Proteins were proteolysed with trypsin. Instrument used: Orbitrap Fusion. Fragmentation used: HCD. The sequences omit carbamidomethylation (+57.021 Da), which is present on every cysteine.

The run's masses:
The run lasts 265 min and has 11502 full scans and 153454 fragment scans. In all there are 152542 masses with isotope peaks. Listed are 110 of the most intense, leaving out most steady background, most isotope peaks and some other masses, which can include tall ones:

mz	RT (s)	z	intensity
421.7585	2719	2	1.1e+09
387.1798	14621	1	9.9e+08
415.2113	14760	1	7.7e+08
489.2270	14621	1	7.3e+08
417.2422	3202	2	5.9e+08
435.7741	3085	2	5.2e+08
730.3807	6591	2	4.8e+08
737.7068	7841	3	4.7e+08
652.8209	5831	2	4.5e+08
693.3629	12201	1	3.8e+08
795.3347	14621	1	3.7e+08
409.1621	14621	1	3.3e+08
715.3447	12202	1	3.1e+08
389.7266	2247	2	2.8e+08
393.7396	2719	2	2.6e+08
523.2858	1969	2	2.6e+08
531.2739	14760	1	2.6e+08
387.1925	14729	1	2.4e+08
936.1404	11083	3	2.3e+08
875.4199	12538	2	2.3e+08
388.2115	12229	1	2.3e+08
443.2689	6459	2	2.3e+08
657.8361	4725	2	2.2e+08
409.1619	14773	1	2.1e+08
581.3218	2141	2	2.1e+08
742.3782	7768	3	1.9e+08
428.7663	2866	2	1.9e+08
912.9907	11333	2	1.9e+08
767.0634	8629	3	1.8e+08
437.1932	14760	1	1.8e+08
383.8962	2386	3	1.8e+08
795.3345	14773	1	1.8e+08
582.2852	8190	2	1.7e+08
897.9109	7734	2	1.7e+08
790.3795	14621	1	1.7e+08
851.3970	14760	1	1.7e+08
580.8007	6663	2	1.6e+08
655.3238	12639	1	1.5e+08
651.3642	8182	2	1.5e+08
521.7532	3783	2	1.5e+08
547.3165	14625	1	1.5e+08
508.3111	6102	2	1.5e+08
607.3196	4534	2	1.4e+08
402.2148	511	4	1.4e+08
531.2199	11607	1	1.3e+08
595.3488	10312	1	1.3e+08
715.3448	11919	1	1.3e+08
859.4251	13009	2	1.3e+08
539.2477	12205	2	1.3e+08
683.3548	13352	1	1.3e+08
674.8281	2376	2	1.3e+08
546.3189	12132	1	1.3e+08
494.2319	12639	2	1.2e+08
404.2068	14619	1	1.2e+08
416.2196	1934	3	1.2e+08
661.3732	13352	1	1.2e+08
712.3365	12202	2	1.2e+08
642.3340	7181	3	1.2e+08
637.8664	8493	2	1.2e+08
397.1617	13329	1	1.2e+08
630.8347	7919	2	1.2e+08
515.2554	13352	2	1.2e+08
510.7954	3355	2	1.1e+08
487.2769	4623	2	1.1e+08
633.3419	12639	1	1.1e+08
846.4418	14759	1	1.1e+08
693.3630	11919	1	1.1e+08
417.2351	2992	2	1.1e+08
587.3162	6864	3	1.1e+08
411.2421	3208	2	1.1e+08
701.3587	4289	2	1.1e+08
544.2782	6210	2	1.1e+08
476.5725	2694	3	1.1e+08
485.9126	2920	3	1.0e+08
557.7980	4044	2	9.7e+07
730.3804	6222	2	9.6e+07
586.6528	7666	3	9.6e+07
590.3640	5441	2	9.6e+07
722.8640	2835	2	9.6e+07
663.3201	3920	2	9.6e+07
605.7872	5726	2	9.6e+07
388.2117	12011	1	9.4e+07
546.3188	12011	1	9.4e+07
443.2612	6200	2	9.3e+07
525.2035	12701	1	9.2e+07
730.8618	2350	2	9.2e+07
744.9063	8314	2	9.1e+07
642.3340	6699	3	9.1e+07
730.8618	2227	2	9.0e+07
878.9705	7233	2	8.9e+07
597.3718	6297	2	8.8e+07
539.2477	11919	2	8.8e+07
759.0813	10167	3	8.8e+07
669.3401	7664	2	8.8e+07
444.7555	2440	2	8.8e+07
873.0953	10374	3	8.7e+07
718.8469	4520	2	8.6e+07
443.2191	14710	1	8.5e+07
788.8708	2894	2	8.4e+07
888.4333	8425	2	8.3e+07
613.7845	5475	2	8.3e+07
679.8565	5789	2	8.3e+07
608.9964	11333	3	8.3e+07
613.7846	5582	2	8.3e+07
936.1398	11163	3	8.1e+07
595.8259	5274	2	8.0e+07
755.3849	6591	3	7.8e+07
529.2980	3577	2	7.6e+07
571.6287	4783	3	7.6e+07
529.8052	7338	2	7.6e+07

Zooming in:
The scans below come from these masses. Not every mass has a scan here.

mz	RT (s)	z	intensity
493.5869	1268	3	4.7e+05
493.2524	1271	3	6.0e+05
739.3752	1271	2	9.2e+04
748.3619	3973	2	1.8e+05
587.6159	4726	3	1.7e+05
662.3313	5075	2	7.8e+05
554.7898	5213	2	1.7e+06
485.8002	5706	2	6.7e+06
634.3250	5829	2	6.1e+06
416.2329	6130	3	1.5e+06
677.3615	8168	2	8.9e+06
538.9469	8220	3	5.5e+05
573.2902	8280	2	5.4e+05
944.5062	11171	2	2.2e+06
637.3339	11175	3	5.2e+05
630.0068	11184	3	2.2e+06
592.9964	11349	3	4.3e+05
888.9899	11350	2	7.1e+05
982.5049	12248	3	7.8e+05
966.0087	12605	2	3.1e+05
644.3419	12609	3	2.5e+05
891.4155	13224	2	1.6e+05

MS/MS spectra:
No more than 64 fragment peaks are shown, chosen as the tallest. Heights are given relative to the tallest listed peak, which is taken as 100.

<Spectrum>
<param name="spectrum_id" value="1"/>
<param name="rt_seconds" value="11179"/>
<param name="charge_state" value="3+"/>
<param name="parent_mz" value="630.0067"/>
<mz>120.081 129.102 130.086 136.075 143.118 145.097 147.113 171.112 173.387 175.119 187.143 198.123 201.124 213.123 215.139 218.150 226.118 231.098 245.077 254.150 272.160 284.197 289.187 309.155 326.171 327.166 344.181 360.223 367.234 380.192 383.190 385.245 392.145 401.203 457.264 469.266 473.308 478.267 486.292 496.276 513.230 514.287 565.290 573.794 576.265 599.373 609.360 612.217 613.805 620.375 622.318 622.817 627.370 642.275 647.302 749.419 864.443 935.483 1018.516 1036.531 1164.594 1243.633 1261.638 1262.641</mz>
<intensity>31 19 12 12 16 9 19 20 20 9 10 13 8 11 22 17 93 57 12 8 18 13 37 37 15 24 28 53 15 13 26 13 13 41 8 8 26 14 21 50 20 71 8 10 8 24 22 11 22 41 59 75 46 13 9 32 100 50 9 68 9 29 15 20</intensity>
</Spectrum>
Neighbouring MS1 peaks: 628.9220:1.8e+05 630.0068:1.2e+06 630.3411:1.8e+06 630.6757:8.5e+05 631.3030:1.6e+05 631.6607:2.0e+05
Fragment assignments: 147.113 = y1 | 218.150 = y2 | 289.187 = y3 | 145.097 = y3^2 | 360.223 = y4 | 473.308 = y5 | 620.375 = y6 | 749.419 = y7 | 864.443 = y8 | 935.483 = y9 | 1036.531 = y10 | 1164.594 = y11 | 1261.638 = y12 | 171.112 = b2 | 284.197 = b3 | 385.245 = b4 | 514.287 = b5 | 627.370 = b6 | 129.102 = y1-H2O | 130.086 = y1-NH3 | 201.124 = y2-NH3 | 272.160 = y3-NH3 | 1018.516 = y10-H2O | 573.794 = y11-H2O^2 | 1243.633 = y12-H2O | 622.318 = y12-H2O^2 | 622.817 = y12-NH3^2 | 367.234 = b4-H2O | 496.276 = b5-H2O | 609.360 = b6-H2O | 143.118 = a2 | 486.292 = a5 | 599.373 = a6 | 187.143 = internal IT-CO | 198.123 = internal PQ-CO | 215.139 = internal IT | 226.118 = internal PQ | 231.098 = internal TE | 245.077 = internal DE | 309.155 = internal PQT-H2O | 326.171 = internal ITE-H2O | 327.166 = internal PQT | 344.181 = internal ITE | 392.145 = internal DEF | 401.203 = internal GITE | 457.264 = internal ITEI | 513.230 = internal PQTAD | 642.275 = internal PQTADE | 120.081 = imm(F) | 1262.641 = y12 isotope
Ranked matches:
#1 LGITEIPQTADEFIAAAK [99%]

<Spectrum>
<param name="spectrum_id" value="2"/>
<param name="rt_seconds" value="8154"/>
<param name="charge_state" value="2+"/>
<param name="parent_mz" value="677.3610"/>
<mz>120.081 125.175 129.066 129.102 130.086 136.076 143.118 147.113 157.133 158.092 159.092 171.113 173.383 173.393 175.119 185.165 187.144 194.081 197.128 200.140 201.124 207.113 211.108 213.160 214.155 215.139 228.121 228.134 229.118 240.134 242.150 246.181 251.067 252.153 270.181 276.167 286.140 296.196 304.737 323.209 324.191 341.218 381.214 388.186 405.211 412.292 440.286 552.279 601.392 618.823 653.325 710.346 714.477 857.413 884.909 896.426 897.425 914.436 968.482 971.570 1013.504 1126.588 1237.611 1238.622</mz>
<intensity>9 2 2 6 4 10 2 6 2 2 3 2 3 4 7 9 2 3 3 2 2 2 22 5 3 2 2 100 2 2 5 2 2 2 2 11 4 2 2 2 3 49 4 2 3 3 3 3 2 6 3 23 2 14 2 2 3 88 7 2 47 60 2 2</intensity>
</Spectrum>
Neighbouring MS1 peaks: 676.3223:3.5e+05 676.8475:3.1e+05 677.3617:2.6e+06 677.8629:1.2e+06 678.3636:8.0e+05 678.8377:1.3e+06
Fragment assignments: 175.119 = y1 | 276.167 = y2 | 405.211 = y3 | 552.279 = y4 | 653.325 = y5 | 710.346 = y6 | 857.413 = y7 | 914.436 = y8 | 1013.504 = y9 | 1126.588 = y10 | 228.134 = b2 | 341.218 = b3 | 440.286 = b4 | 158.092 = y1-NH3 | 388.186 = y3-NH3 | 896.426 = y8-H2O | 1237.611 = y11-NH3 | 618.823 = y11-H2O^2 | 211.108 = b2-NH3 | 323.209 = b3-H2O | 324.191 = b3-NH3 | 200.140 = a2 | 412.292 = a4 | 185.165 = internal LV-CO | 213.160 = internal LV | 214.155 = internal QL-CO | 242.150 = internal QL | 270.181 = internal LVG | 120.081 = imm(F) | 897.425 = y8-H2O isotope | 1238.622 = y11-NH3 isotope
Ranked matches:
#1 VQLVGFGTFETR [99%]

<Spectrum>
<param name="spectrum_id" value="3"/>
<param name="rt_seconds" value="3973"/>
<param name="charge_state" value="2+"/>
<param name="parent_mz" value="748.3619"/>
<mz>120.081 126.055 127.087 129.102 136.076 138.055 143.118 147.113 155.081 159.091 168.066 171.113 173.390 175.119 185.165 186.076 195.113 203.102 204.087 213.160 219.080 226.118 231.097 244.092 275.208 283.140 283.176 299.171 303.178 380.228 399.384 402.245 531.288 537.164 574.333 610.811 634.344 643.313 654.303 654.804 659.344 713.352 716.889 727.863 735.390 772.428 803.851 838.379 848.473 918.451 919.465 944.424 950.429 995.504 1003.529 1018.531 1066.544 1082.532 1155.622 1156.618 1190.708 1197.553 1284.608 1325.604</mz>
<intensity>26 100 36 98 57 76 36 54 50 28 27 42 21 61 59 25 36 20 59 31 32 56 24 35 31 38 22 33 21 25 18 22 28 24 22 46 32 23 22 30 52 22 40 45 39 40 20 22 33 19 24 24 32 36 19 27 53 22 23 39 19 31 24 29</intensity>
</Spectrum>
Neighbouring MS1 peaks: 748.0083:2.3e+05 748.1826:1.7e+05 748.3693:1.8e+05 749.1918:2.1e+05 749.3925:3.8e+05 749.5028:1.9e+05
Fragment assignments: 175.119 = y1 | 303.178 = y2 | 402.245 = y3 | 531.288 = y4 | 659.344 = y5 | 772.428 = y6 | 919.465 = y7 | 1082.532 = y8 | 1197.553 = y9 | 1325.604 = y10 | 171.113 = b2 | 299.171 = b3 | 1018.531 = y8-CH4SO | 654.303 = y10-H2O^2 | 654.804 = y10-NH3^2 | 143.118 = a2 | 136.076 = imm(Y)
Ranked matches:
#1 AVQDYM[+15.9949]IQEVQR [99%]

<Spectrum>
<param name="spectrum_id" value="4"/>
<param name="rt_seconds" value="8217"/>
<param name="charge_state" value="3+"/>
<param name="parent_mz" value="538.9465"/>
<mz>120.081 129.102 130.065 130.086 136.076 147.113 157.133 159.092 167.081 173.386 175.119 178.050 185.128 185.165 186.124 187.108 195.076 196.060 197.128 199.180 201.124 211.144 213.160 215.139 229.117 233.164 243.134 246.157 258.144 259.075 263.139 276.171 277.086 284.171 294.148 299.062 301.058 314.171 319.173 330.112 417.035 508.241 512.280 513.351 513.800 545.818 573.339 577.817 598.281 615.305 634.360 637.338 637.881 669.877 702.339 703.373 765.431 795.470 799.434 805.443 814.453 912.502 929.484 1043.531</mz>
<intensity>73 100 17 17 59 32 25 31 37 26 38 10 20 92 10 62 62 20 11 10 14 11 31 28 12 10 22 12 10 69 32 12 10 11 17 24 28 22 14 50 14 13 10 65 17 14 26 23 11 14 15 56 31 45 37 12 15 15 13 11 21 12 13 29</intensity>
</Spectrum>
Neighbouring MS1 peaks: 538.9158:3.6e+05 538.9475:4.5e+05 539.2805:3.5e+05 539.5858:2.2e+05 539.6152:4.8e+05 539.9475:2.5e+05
Fragment assignments: 147.113 = y1 | 294.148 = y2 | 637.338 = y5 | 319.173 = y5^2 | 765.431 = y6 | 912.502 = y7 | 577.817 = y9^2 | 634.360 = y10^2 | 669.877 = y11^2 | 277.086 = b2 | 129.102 = y1-H2O | 130.086 = y1-NH3 | 573.339 = y5-CH4SO | 545.818 = y9-CH4SO^2 | 637.881 = y11-CH4SO^2 | 259.075 = b2-H2O | 330.112 = b3-H2O | 314.171 = internal AIE | 120.081 = imm(F)
Ranked matches:
#1 EM[+15.9949]AIELFKPFVM[+15.9949]K [50%]
#2 EM[+15.9949]ALELFKPFVM[+15.9949]K [50%]

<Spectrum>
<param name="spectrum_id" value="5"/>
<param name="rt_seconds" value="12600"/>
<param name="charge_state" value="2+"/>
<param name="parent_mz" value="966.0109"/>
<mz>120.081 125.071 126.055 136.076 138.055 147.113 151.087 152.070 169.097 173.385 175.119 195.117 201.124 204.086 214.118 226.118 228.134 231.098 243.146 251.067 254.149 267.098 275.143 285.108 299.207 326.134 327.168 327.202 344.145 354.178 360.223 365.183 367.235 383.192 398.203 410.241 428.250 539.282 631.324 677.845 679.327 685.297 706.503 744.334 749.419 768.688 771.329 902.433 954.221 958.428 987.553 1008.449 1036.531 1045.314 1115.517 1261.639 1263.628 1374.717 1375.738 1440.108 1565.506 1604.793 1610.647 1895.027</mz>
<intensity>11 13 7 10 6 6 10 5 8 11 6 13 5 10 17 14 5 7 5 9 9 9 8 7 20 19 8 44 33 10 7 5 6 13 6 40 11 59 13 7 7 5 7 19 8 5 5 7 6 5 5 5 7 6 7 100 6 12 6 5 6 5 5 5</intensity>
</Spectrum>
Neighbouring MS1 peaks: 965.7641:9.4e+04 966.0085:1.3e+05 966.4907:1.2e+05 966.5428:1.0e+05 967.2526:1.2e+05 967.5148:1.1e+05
Compared with scan 1, the neutral mass is about 43.01 Da heavier. Shared peaks include that scan's y1, y4, y7, y10 and y12. Moved by the same mass: scan 1's b2 to 214.118, b3 to 327.202, b4 to 428.250.
Fragment assignments: 147.113 = y1 | 360.223 = y4 | 749.419 = y7 | 1036.531 = y10 | 1261.639 = y12 | 631.324 = y12^2 | 1374.717 = y13 | 214.118 = b2 | 327.202 = b3 | 428.250 = b4 | 201.124 = y2-NH3 | 410.241 = b4-H2O | 539.282 = b5-H2O | 299.207 = a3 | 226.118 = internal PQ | 231.098 = internal TE | 327.168 = internal PQT | 398.203 = internal PQTA | 120.081 = imm(F)
Ranked matches:
#1 [+43.0058]-LGITEIPQTADEFIAAAK [90%]

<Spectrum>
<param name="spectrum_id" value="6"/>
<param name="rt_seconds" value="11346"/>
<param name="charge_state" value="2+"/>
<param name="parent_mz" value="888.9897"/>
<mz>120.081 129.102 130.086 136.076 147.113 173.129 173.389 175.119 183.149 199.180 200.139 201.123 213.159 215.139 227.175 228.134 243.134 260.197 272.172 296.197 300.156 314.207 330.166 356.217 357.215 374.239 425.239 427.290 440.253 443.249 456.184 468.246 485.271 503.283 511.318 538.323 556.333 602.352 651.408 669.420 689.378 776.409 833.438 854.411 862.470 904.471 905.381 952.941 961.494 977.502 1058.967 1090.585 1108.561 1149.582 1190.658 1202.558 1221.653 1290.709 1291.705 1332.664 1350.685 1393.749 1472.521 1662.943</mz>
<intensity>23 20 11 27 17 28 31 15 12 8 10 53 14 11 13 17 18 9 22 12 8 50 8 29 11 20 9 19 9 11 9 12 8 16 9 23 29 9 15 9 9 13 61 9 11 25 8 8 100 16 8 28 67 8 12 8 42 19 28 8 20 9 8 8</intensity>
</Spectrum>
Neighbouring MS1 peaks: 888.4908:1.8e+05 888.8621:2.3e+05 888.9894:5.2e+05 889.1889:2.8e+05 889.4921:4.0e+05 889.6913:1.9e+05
Fragment assignments: 147.113 = y1 | 260.197 = y2 | 374.239 = y3 | 503.283 = y4 | 1221.653 = y12 | 1350.685 = y13 | 201.123 = b2 | 314.207 = b3 | 427.290 = b4 | 556.333 = b5 | 129.102 = y1-H2O | 130.086 = y1-NH3 | 357.215 = y3-NH3 | 485.271 = y4-H2O | 296.197 = b3-H2O | 538.323 = b5-H2O | 173.129 = a2 | 330.166 = internal SIE | 356.217 = internal LLE | 120.081 = imm(F)
Ranked matches:
#1 TVLLEVFGAGSSIENLK [98%]

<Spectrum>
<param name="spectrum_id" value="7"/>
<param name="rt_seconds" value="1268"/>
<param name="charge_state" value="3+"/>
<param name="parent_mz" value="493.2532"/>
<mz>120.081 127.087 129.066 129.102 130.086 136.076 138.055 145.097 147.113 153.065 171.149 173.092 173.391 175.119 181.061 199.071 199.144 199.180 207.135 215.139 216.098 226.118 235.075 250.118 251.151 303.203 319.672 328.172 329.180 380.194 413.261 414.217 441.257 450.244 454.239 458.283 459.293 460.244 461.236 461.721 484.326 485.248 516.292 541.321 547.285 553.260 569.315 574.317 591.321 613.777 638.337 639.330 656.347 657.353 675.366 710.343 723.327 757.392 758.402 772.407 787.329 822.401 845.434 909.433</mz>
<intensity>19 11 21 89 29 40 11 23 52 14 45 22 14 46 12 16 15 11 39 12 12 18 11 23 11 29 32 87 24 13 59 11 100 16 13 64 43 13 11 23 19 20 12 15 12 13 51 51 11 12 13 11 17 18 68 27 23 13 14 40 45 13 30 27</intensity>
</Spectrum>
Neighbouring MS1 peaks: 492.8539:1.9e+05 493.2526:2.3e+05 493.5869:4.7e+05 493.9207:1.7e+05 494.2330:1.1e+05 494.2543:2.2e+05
Fragment assignments: 147.113 = y1 | 303.203 = y3 | 459.293 = y5 | 574.317 = y6 | 675.366 = y7 | 822.401 = y8 | 909.433 = y9 | 328.172 = b3 | 441.257 = b4 | 569.315 = b5 | 656.347 = b6 | 129.102 = y1-H2O | 130.086 = y1-NH3 | 657.353 = y7-H2O | 329.180 = y7-H2O^2 | 758.402 = y8-CH4SO | 845.434 = y9-CH4SO | 638.337 = b6-H2O | 319.672 = b6-H2O^2 | 413.261 = a4 | 541.321 = a5
Ranked matches:
#1 RGNIQSM[+15.9949]TDGVGVK [99%]

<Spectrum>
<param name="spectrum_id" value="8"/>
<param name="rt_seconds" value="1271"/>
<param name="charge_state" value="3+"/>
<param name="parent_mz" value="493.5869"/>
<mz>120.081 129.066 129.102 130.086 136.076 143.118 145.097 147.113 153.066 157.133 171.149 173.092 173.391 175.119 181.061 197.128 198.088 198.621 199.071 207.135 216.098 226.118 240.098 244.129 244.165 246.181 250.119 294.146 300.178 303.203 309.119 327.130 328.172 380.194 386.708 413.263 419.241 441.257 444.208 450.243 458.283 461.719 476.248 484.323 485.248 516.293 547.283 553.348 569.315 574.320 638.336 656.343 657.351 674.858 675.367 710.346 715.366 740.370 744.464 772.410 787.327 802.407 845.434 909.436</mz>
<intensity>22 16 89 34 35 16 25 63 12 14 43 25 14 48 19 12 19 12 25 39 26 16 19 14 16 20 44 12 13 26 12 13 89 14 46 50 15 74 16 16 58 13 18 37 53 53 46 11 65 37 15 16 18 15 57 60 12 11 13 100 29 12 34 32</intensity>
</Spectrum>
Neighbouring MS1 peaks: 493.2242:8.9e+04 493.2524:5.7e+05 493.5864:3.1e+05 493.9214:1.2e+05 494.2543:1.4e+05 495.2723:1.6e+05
Fragment assignments: 147.113 = y1 | 246.181 = y2 | 303.203 = y3 | 574.320 = y6 | 675.367 = y7 | 909.436 = y9 | 328.172 = b3 | 441.257 = b4 | 569.315 = b5 | 656.343 = b6 | 129.102 = y1-H2O | 130.086 = y1-NH3 | 657.351 = y7-H2O | 845.434 = y9-CH4SO | 638.336 = b6-H2O | 444.208 = b8-NH3^2 | 300.178 = a3 | 413.263 = a4
Ranked matches:
#1 RGNIQSM[+15.9949]TDGVGVK isolated at M+1 [99%]

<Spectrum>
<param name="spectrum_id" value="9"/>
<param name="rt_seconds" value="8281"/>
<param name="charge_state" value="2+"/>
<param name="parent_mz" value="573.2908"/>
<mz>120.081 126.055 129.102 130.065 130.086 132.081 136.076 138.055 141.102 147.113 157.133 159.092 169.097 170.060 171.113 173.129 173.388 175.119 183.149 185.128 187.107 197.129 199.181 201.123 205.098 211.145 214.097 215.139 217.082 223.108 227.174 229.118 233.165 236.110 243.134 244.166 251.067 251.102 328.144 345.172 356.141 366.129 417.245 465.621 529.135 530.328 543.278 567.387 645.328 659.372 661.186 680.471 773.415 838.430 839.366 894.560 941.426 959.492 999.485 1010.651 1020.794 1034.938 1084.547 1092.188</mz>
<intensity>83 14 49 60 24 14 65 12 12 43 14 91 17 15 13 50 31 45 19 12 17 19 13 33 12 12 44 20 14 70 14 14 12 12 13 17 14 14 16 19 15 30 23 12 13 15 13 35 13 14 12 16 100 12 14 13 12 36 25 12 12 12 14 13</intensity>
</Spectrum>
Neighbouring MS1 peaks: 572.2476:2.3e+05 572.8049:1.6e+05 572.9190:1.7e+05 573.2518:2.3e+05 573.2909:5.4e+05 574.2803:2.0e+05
Fragment assignments: none
Ranked matches: no confident match

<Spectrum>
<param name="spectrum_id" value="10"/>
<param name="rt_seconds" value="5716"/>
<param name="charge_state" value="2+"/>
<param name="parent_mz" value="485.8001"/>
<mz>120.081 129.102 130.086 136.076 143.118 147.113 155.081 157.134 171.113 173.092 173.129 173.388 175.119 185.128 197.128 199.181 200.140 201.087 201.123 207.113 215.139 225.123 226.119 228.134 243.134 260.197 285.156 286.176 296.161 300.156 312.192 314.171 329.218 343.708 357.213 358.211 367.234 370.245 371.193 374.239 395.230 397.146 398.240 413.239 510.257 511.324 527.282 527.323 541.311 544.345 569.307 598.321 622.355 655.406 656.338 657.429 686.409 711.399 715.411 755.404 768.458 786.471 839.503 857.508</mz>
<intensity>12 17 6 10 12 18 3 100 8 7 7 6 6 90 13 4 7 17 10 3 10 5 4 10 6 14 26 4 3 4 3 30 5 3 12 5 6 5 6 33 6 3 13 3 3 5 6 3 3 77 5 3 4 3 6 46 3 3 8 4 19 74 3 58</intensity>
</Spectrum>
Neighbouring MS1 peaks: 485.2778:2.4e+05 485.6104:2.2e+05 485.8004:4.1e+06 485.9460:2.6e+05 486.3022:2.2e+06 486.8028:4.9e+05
Fragment assignments: 147.113 = y1 | 260.197 = y2 | 374.239 = y3 | 544.345 = y5 | 657.429 = y6 | 329.218 = y6^2 | 786.471 = y7 | 857.508 = y8 | 185.128 = b2 | 314.171 = b3 | 711.399 = b7 | 129.102 = y1-H2O | 130.086 = y1-NH3 | 357.213 = y3-NH3 | 527.323 = y5-NH3 | 768.458 = y7-H2O | 839.503 = y8-H2O | 296.161 = b3-H2O | 157.134 = a2 | 286.176 = a3 | 143.118 = internal LG-CO | 171.113 = internal LG | 173.092 = internal AE-CO | 200.140 = internal IN-CO | 201.087 = internal AE | 215.139 = internal EL-CO | 225.123 = internal EL-H2O | 228.134 = internal IN | 243.134 = internal EL | 285.156 = internal GIN | 300.156 = internal ELG | 371.193 = internal AELG | 398.240 = internal LGIN | 413.239 = internal ELGI
Ranked matches:
#1 LAELGINLK [99%]

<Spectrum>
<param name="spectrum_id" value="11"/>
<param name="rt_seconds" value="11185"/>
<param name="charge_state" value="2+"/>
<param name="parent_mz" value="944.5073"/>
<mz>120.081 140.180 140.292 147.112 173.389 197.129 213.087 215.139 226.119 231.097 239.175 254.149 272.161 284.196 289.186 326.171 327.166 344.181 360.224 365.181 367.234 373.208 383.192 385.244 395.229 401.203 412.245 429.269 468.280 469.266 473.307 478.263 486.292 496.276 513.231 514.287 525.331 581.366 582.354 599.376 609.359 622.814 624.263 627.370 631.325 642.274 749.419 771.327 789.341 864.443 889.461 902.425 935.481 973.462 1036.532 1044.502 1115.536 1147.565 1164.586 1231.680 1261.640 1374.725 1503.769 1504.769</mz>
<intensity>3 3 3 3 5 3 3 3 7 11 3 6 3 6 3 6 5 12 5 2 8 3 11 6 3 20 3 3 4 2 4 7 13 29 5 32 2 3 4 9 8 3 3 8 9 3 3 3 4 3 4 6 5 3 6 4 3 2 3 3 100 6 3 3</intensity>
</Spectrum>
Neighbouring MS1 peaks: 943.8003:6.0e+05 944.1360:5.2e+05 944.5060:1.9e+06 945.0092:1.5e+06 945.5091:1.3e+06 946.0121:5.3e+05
The same neutral mass as scan 1, at another charge and at about the same time. The peaks in common include scan 1's y4, y5, y7, y8, y9, y10, y11 and y12.
Fragment assignments: 147.112 = y1 | 289.186 = y3 | 360.224 = y4 | 473.307 = y5 | 749.419 = y7 | 864.443 = y8 | 935.481 = y9 | 1036.532 = y10 | 1164.586 = y11 | 1261.640 = y12 | 631.325 = y12^2 | 1374.725 = y13 | 1503.769 = y14 | 284.196 = b3 | 385.244 = b4 | 514.287 = b5 | 627.370 = b6 | 272.161 = y3-NH3 | 1147.565 = y11-NH3 | 622.814 = y12-NH3^2 | 367.234 = b4-H2O | 496.276 = b5-H2O | 609.359 = b6-H2O | 486.292 = a5 | 599.376 = a6 | 197.129 = internal IT-H2O | 213.087 = internal TE-H2O | 215.139 = internal IT | 226.119 = internal PQ | 231.097 = internal TE | 326.171 = internal ITE-H2O | 327.166 = internal PQT | 344.181 = internal ITE | 401.203 = internal GITE | 513.231 = internal PQTAD | 642.274 = internal PQTADE | 120.081 = imm(F) | 1504.769 = y14 isotope
Ranked matches:
#1 LGITEIPQTADEFIAAAK [99%]

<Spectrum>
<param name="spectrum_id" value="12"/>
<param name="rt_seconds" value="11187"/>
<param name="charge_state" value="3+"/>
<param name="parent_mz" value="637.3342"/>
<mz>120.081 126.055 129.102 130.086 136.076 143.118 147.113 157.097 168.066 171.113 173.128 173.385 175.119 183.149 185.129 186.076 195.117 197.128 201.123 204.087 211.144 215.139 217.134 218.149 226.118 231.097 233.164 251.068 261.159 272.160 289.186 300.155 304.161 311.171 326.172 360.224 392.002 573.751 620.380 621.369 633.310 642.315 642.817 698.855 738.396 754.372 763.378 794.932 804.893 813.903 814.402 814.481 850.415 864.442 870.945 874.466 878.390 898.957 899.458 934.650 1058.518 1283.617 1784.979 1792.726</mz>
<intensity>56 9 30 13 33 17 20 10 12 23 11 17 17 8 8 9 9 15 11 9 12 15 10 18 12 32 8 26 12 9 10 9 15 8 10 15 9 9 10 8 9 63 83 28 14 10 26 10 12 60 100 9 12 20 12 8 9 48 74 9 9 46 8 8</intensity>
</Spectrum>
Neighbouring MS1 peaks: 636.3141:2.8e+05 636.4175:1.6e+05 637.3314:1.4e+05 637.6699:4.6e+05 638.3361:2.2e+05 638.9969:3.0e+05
Compared with scan 11, the neutral mass is about 21.98 Da heavier. Recurring here: that scan's y1, y3 and y4. Shifted by that mass, divided by the ion's charge: that scan's y10 to 1058.518, y12 to 1283.617, y12^2 to 642.315.
Fragment assignments: 147.113 = y1 | 218.149 = y2 | 289.186 = y3 | 360.224 = y4 | 620.380 = y6 | 1058.518 = y10 | 1283.617 = y12 | 642.315 = y12^2 | 698.855 = y13^2 | 763.378 = y14^2 | 813.903 = y15^2 | 898.957 = y17^2 | 171.113 = b2 | 129.102 = y1-H2O | 130.086 = y1-NH3 | 201.123 = y2-NH3 | 272.160 = y3-NH3 | 633.310 = y12-H2O^2 | 754.372 = y14-H2O^2 | 804.893 = y15-H2O^2 | 143.118 = a2 | 120.081 = imm(F) | 642.817 = y12^2 isotope | 814.402 = y15^2 isotope | 899.458 = y17^2 isotope
Ranked matches:
#1 LGITEIPQTADEFIAAAK and a sodium ion in place of a proton (+21.982 Da), position not fixed by the fragments [90%]

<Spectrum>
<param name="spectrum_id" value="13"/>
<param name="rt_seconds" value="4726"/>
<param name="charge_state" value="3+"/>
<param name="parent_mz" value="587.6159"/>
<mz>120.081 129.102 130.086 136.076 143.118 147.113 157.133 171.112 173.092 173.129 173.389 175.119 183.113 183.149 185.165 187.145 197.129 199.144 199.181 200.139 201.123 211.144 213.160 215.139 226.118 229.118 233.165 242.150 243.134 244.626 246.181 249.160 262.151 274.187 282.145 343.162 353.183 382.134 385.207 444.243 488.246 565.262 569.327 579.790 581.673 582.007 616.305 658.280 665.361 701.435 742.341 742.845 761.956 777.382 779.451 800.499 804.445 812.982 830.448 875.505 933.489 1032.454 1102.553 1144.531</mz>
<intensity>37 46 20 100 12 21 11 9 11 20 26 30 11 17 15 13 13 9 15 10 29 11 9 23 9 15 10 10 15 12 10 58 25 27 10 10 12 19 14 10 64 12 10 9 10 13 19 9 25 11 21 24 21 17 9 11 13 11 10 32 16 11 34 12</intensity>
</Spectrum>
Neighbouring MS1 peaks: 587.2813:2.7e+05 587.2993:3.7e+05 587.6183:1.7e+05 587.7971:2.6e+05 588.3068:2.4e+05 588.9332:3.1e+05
Fragment assignments: 175.119 = y1 | 262.151 = y2 | 488.246 = y4 | 244.626 = y4^2 | 616.305 = y5 | 1102.553 = y9 | 742.341 = y12^2 | 658.280 = b5 | 1144.531 = b9 | 249.160 = a2 | 382.134 = internal EDH | 120.081 = imm(F) | 136.076 = imm(Y) | 742.845 = y12^2 isotope
Ranked matches:
#1 YIEDHPEFIQPESR isolated at M+1 [80%]
#2 another sequence or form [20%]

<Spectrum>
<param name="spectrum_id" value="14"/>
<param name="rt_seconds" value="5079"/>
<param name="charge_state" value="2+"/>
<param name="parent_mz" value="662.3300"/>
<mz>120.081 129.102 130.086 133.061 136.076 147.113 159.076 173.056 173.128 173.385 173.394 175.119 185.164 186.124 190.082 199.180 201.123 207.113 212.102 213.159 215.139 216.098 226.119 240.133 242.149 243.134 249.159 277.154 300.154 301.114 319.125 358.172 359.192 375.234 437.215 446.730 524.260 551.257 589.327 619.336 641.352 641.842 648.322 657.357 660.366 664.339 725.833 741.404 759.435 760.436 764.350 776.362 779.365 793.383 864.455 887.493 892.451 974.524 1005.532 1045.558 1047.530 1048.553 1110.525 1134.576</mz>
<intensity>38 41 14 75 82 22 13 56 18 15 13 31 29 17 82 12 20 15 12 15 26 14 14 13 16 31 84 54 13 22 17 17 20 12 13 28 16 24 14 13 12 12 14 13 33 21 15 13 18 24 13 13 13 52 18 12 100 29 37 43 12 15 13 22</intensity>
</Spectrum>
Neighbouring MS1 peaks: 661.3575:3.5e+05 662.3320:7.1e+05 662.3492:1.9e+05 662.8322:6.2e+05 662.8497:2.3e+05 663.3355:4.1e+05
Fragment assignments: 133.061 = y1 | 190.082 = y2 | 319.125 = y3 | 300.154 = b3 | 437.215 = b4 | 551.257 = b5 | 664.339 = b6 | 793.383 = b7 | 892.451 = b8 | 446.730 = b8^2 | 1005.532 = b9 | 1134.576 = b10 | 173.056 = y2-NH3 | 301.114 = y3-H2O | 776.362 = b7-NH3 | 864.455 = a8
Ranked matches:
#1 LGEHNIEVLEGN [99%]

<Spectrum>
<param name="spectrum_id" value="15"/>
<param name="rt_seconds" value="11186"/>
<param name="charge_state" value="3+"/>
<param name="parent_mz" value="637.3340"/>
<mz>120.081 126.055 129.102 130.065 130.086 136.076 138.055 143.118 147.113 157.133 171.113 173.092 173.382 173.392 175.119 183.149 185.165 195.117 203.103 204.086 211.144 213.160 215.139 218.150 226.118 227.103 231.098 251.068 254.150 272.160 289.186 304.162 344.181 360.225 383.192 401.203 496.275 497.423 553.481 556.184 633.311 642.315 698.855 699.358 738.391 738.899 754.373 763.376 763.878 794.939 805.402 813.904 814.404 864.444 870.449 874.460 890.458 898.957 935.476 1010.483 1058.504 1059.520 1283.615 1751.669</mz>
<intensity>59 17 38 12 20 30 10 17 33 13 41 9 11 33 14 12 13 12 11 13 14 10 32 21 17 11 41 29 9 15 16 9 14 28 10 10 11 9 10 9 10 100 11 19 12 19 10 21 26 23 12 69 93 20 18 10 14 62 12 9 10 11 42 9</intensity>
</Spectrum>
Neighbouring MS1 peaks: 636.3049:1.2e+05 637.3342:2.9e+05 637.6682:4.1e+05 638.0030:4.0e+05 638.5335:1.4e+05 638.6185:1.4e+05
The same neutral mass and time as scan 12, whose y4, y10, y12, y12^2, y13^2, y14^2, y15^2 and y17^2 are here too. So it is probably the same peptide, though this scan can't settle it alone.
Fragment assignments: none
Ranked matches: no reliable match

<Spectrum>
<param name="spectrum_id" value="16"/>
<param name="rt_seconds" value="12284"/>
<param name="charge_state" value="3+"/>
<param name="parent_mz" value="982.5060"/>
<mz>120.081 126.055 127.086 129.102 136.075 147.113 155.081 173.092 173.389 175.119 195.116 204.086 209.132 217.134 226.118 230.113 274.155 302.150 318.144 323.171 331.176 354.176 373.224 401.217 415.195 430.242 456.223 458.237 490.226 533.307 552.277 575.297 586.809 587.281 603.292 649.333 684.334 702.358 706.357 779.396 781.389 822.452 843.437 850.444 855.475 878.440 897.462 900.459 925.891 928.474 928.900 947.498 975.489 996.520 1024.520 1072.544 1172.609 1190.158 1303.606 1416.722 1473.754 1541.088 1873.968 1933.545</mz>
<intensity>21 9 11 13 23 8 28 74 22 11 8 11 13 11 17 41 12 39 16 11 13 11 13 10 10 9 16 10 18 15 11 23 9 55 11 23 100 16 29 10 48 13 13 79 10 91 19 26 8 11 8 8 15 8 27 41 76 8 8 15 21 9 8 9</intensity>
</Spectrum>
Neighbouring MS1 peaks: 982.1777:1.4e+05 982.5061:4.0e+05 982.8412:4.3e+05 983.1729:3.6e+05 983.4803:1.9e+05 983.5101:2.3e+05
Fragment assignments: 173.092 = y2 | 230.113 = y3 | 490.226 = y5 | 587.281 = y6 | 684.334 = y7 | 781.389 = y8 | 878.440 = y9 | 975.489 = y10 | 1072.544 = y11 | 155.081 = b2 | 318.144 = b3 | 415.195 = b4 | 850.444 = b9 | 947.498 = b10 | 1172.609 = b12 | 1416.722 = b14 | 1473.754 = b15 | 1873.968 = b19 | 127.086 = a2 | 822.452 = a9 | 226.118 = internal PQ | 302.150 = internal PFG | 323.171 = internal PPQ | 401.217 = internal PGFV | 456.223 = internal PFGPG | 533.307 = internal PPGPLA | 552.277 = internal PPPPY | 603.292 = internal PFGPGF | 649.333 = internal PPPPPY | 120.081 = imm(F) | 136.075 = imm(Y)
Ranked matches:
#1 GPYPPGPLAPPQPFGPGFVPPPPPPPYGPG [99%]

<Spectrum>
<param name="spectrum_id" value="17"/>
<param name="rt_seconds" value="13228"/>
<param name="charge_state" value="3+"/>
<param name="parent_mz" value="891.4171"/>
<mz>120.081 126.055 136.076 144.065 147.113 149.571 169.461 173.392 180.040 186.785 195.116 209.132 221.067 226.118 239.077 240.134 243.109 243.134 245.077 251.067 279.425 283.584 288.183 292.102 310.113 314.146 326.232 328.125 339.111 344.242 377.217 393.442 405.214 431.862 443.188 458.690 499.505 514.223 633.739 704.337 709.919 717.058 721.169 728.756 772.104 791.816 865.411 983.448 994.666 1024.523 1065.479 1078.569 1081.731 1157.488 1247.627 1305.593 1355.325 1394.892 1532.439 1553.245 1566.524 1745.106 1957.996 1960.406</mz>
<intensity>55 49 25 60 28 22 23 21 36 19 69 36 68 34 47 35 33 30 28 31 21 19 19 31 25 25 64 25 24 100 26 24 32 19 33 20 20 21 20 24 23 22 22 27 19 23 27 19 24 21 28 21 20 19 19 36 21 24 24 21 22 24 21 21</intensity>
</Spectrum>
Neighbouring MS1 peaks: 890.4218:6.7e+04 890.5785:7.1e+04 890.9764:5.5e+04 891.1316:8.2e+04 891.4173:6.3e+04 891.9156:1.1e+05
Fragment assignments: none
Ranked matches: unidentified

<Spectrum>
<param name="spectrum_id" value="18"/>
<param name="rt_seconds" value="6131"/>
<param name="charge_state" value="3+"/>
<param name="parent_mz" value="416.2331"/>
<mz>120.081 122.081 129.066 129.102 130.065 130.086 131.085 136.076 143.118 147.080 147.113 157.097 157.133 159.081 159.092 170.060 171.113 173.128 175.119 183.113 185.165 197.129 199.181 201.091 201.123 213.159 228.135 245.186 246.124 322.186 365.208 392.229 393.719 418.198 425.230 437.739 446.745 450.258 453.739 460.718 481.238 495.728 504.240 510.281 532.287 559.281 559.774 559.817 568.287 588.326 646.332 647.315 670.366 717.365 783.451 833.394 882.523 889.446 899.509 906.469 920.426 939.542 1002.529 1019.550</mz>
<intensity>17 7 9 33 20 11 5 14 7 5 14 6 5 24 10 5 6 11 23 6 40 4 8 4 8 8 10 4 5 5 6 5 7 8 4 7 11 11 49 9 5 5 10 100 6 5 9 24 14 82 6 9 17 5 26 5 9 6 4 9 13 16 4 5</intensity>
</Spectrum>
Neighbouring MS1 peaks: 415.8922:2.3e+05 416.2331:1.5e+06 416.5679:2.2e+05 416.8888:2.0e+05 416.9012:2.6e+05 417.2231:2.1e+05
Fragment assignments: 147.113 = y1 | 425.230 = y7^2 | 906.469 = y8 | 453.739 = y8^2 | 1019.550 = y9 | 510.281 = y9^2 | 228.135 = b2 | 129.102 = y1-H2O | 130.086 = y1-NH3 | 889.446 = y8-NH3 | 1002.529 = y9-NH3
Ranked matches:
#1 NLLGPANERIK with a sodium ion in place of a proton (+21.982 Da) (unlocalised) [40%]
#2 another sequence or form [60%]

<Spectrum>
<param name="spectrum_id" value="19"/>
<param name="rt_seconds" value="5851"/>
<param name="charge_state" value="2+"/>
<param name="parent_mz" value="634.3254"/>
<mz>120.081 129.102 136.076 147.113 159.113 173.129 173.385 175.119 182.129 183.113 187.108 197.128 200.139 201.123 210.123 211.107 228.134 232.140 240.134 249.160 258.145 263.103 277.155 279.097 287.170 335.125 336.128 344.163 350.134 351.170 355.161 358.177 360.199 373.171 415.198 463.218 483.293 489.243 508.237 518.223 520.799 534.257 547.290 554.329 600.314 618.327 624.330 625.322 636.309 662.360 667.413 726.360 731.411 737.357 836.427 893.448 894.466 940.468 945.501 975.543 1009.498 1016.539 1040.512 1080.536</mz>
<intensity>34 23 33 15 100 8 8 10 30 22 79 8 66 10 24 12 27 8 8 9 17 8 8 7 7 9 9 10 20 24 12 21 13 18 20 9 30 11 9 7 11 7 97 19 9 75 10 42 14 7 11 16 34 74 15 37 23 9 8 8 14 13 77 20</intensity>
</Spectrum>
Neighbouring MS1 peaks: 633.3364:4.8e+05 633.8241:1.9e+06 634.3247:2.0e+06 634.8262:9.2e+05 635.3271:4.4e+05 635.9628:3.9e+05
Fragment assignments: 175.119 = y1 | 232.140 = y2 | 360.199 = y3 | 489.243 = y4 | 636.309 = y5 | 737.357 = y6 | 836.427 = y7 | 893.448 = y8 | 1040.512 = y9 | 228.134 = b2 | 210.123 = b2-H2O | 211.107 = b2-NH3 | 358.177 = b3-NH3 | 415.198 = b4-NH3 | 200.139 = a2 | 625.322 = p-H2O^2 | 240.134 = internal GVT-H2O | 258.145 = internal GVT | 120.081 = imm(F)
Ranked matches:
#1 QVFGVTFEQGR [99%]

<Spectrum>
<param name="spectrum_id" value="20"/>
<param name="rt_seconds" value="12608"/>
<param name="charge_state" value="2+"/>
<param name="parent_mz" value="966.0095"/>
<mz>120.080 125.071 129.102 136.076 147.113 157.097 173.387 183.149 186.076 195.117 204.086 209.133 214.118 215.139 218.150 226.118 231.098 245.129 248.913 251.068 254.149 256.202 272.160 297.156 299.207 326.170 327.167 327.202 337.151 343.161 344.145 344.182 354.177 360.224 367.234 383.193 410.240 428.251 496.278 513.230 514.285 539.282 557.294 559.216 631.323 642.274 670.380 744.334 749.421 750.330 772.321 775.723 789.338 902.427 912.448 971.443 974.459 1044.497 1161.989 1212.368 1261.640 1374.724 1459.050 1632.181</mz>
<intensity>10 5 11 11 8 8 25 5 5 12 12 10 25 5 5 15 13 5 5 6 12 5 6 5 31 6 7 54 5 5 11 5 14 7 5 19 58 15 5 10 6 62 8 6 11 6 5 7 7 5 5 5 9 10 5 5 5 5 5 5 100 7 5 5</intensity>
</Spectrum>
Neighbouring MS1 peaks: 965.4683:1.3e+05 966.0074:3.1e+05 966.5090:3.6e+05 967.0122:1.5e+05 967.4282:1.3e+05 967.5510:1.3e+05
The same precursor as scan 5 and at about the same time. The peaks in common include that scan's b3, b4, y1, y4, y7, y12, y12^2 and y13.
Fragment assignments: 147.113 = y1 | 218.150 = y2 | 360.224 = y4 | 749.421 = y7 | 1261.640 = y12 | 631.323 = y12^2 | 1374.724 = y13 | 157.097 = b1 | 214.118 = b2 | 327.202 = b3 | 428.251 = b4 | 557.294 = b5 | 670.380 = b6 | 272.160 = y3-NH3 | 410.240 = b4-H2O | 539.282 = b5-H2O | 129.102 = a1 | 299.207 = a3 | 215.139 = internal IT | 226.118 = internal PQ | 231.098 = internal TE | 326.170 = internal ITE-H2O | 327.167 = internal PQT | 344.182 = internal ITE | 513.230 = internal PQTAD | 642.274 = internal PQTADE | 120.080 = imm(F)
Ranked matches:
#1 [+43.0058]-LGITEIPQTADEFIAAAK [90%]

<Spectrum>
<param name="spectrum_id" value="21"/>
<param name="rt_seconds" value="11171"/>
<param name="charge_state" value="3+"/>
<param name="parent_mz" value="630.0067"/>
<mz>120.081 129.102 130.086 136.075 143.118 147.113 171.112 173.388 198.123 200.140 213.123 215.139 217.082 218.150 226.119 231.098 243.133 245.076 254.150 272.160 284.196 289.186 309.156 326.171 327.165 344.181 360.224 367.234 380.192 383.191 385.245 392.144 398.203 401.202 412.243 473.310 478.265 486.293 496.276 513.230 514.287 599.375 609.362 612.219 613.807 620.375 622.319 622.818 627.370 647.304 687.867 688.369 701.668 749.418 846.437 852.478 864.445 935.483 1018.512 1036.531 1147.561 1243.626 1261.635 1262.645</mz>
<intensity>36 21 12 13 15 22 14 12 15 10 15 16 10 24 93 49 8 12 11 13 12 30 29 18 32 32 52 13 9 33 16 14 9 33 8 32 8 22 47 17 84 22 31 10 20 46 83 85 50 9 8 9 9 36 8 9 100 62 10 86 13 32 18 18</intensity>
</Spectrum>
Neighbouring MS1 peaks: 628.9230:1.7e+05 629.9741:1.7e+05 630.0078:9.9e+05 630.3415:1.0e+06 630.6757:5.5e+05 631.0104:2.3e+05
The same precursor as scan 1 and at about the same time. Recurring here: that scan's y4, y5, y6, y7, y8, y9, y10 and y12.
Fragment assignments: 147.113 = y1 | 218.150 = y2 | 289.186 = y3 | 360.224 = y4 | 473.310 = y5 | 620.375 = y6 | 749.418 = y7 | 864.445 = y8 | 935.483 = y9 | 1036.531 = y10 | 1261.635 = y12 | 687.867 = y13^2 | 171.112 = b2 | 284.196 = b3 | 385.245 = b4 | 514.287 = b5 | 627.370 = b6 | 852.478 = b8 | 129.102 = y1-H2O | 130.086 = y1-NH3 | 200.140 = y2-H2O | 272.160 = y3-NH3 | 846.437 = y8-H2O | 1018.512 = y10-H2O | 1147.561 = y11-NH3 | 1243.626 = y12-H2O | 622.319 = y12-H2O^2 | 367.234 = b4-H2O | 496.276 = b5-H2O | 609.362 = b6-H2O | 143.118 = a2 | 486.293 = a5 | 599.375 = a6 | 198.123 = internal PQ-CO | 215.139 = internal IT | 217.082 = internal DE-CO | 226.119 = internal PQ | 231.098 = internal TE | 243.133 = internal EI | 245.076 = internal DE | 309.156 = internal PQT-H2O | 326.171 = internal ITE-H2O | 327.165 = internal PQT | 344.181 = internal ITE | 392.144 = internal DEF | 398.203 = internal PQTA | 401.202 = internal GITE | 513.230 = internal PQTAD | 120.081 = imm(F) | 622.818 = y12-H2O^2 isotope | 688.369 = y13^2 isotope | 1262.645 = y12 isotope
Ranked matches:
#1 LGITEIPQTADEFIAAAK [99%]

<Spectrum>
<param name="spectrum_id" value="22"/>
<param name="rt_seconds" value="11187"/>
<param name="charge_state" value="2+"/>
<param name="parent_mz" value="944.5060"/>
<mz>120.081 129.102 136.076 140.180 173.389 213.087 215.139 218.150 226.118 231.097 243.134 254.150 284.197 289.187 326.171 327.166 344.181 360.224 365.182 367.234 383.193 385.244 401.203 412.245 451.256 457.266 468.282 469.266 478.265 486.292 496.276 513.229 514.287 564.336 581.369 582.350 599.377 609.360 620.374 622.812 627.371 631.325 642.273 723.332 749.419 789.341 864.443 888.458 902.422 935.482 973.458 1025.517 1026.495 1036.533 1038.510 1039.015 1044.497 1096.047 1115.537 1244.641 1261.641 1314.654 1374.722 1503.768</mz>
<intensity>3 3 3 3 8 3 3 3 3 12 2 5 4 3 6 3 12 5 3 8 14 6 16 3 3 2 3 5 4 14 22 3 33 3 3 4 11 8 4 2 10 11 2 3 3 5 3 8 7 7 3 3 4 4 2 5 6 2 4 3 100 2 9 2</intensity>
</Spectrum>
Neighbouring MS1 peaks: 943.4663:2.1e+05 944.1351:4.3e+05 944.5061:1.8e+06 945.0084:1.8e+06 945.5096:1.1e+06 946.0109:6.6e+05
Same neutral mass as scan 1, at another charge and at about the same time. Shared peaks include scan 1's y3, y4, y6, y7, y8, y9, y10 and y12.
Fragment assignments: 218.150 = y2 | 289.187 = y3 | 360.224 = y4 | 620.374 = y6 | 749.419 = y7 | 864.443 = y8 | 935.482 = y9 | 1036.533 = y10 | 1261.641 = y12 | 631.325 = y12^2 | 1374.722 = y13 | 1503.768 = y14 | 284.197 = b3 | 385.244 = b4 | 514.287 = b5 | 627.371 = b6 | 129.102 = y1-H2O | 622.812 = y12-NH3^2 | 367.234 = b4-H2O | 496.276 = b5-H2O | 609.360 = b6-H2O | 486.292 = a5 | 599.377 = a6 | 213.087 = internal TE-H2O | 215.139 = internal IT | 226.118 = internal PQ | 231.097 = internal TE | 243.134 = internal EI | 326.171 = internal ITE-H2O | 327.166 = internal PQT | 344.181 = internal ITE | 401.203 = internal GITE | 457.266 = internal ITEI | 513.229 = internal PQTAD | 642.273 = internal PQTADE | 120.081 = imm(F)
Ranked matches:
#1 LGITEIPQTADEFIAAAK [99%]

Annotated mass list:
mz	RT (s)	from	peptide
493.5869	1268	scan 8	RGNIQSM[+15.9949]TDGVGVK isolated at M+1
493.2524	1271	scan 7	RGNIQSM[+15.9949]TDGVGVK
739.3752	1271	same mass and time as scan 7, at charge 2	RGNIQSM[+15.9949]TDGVGVK
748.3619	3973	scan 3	AVQDYM[+15.9949]IQEVQR
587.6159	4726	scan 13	YIEDHPEFIQPESR isolated at M+1 (uncertain)
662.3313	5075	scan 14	LGEHNIEVLEGN
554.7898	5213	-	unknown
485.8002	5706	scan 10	LAELGINLK
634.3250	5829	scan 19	QVFGVTFEQGR
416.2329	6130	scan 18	NLLGPANERIK plus a sodium ion in place of a proton (+21.982 Da), site not determined (only a guess)
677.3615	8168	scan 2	VQLVGFGTFETR
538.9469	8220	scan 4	EM[+15.9949]AIELFKPFVM[+15.9949]K (I or L uncertain)
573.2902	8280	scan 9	unknown
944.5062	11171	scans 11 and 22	LGITEIPQTADEFIAAAK
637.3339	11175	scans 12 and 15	LGITEIPQTADEFIAAAK and a sodium ion in place of a proton (+21.982 Da), position not fixed by the fragments
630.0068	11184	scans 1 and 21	LGITEIPQTADEFIAAAK
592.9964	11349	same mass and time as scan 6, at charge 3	TVLLEVFGAGSSIENLK
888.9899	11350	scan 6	TVLLEVFGAGSSIENLK
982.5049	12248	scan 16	GPYPPGPLAPPQPFGPGFVPPPPPPPYGPG
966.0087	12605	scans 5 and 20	[+43.0058]-LGITEIPQTADEFIAAAK
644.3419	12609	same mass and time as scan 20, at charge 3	[+43.0058]-LGITEIPQTADEFIAAAK
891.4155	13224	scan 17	unknown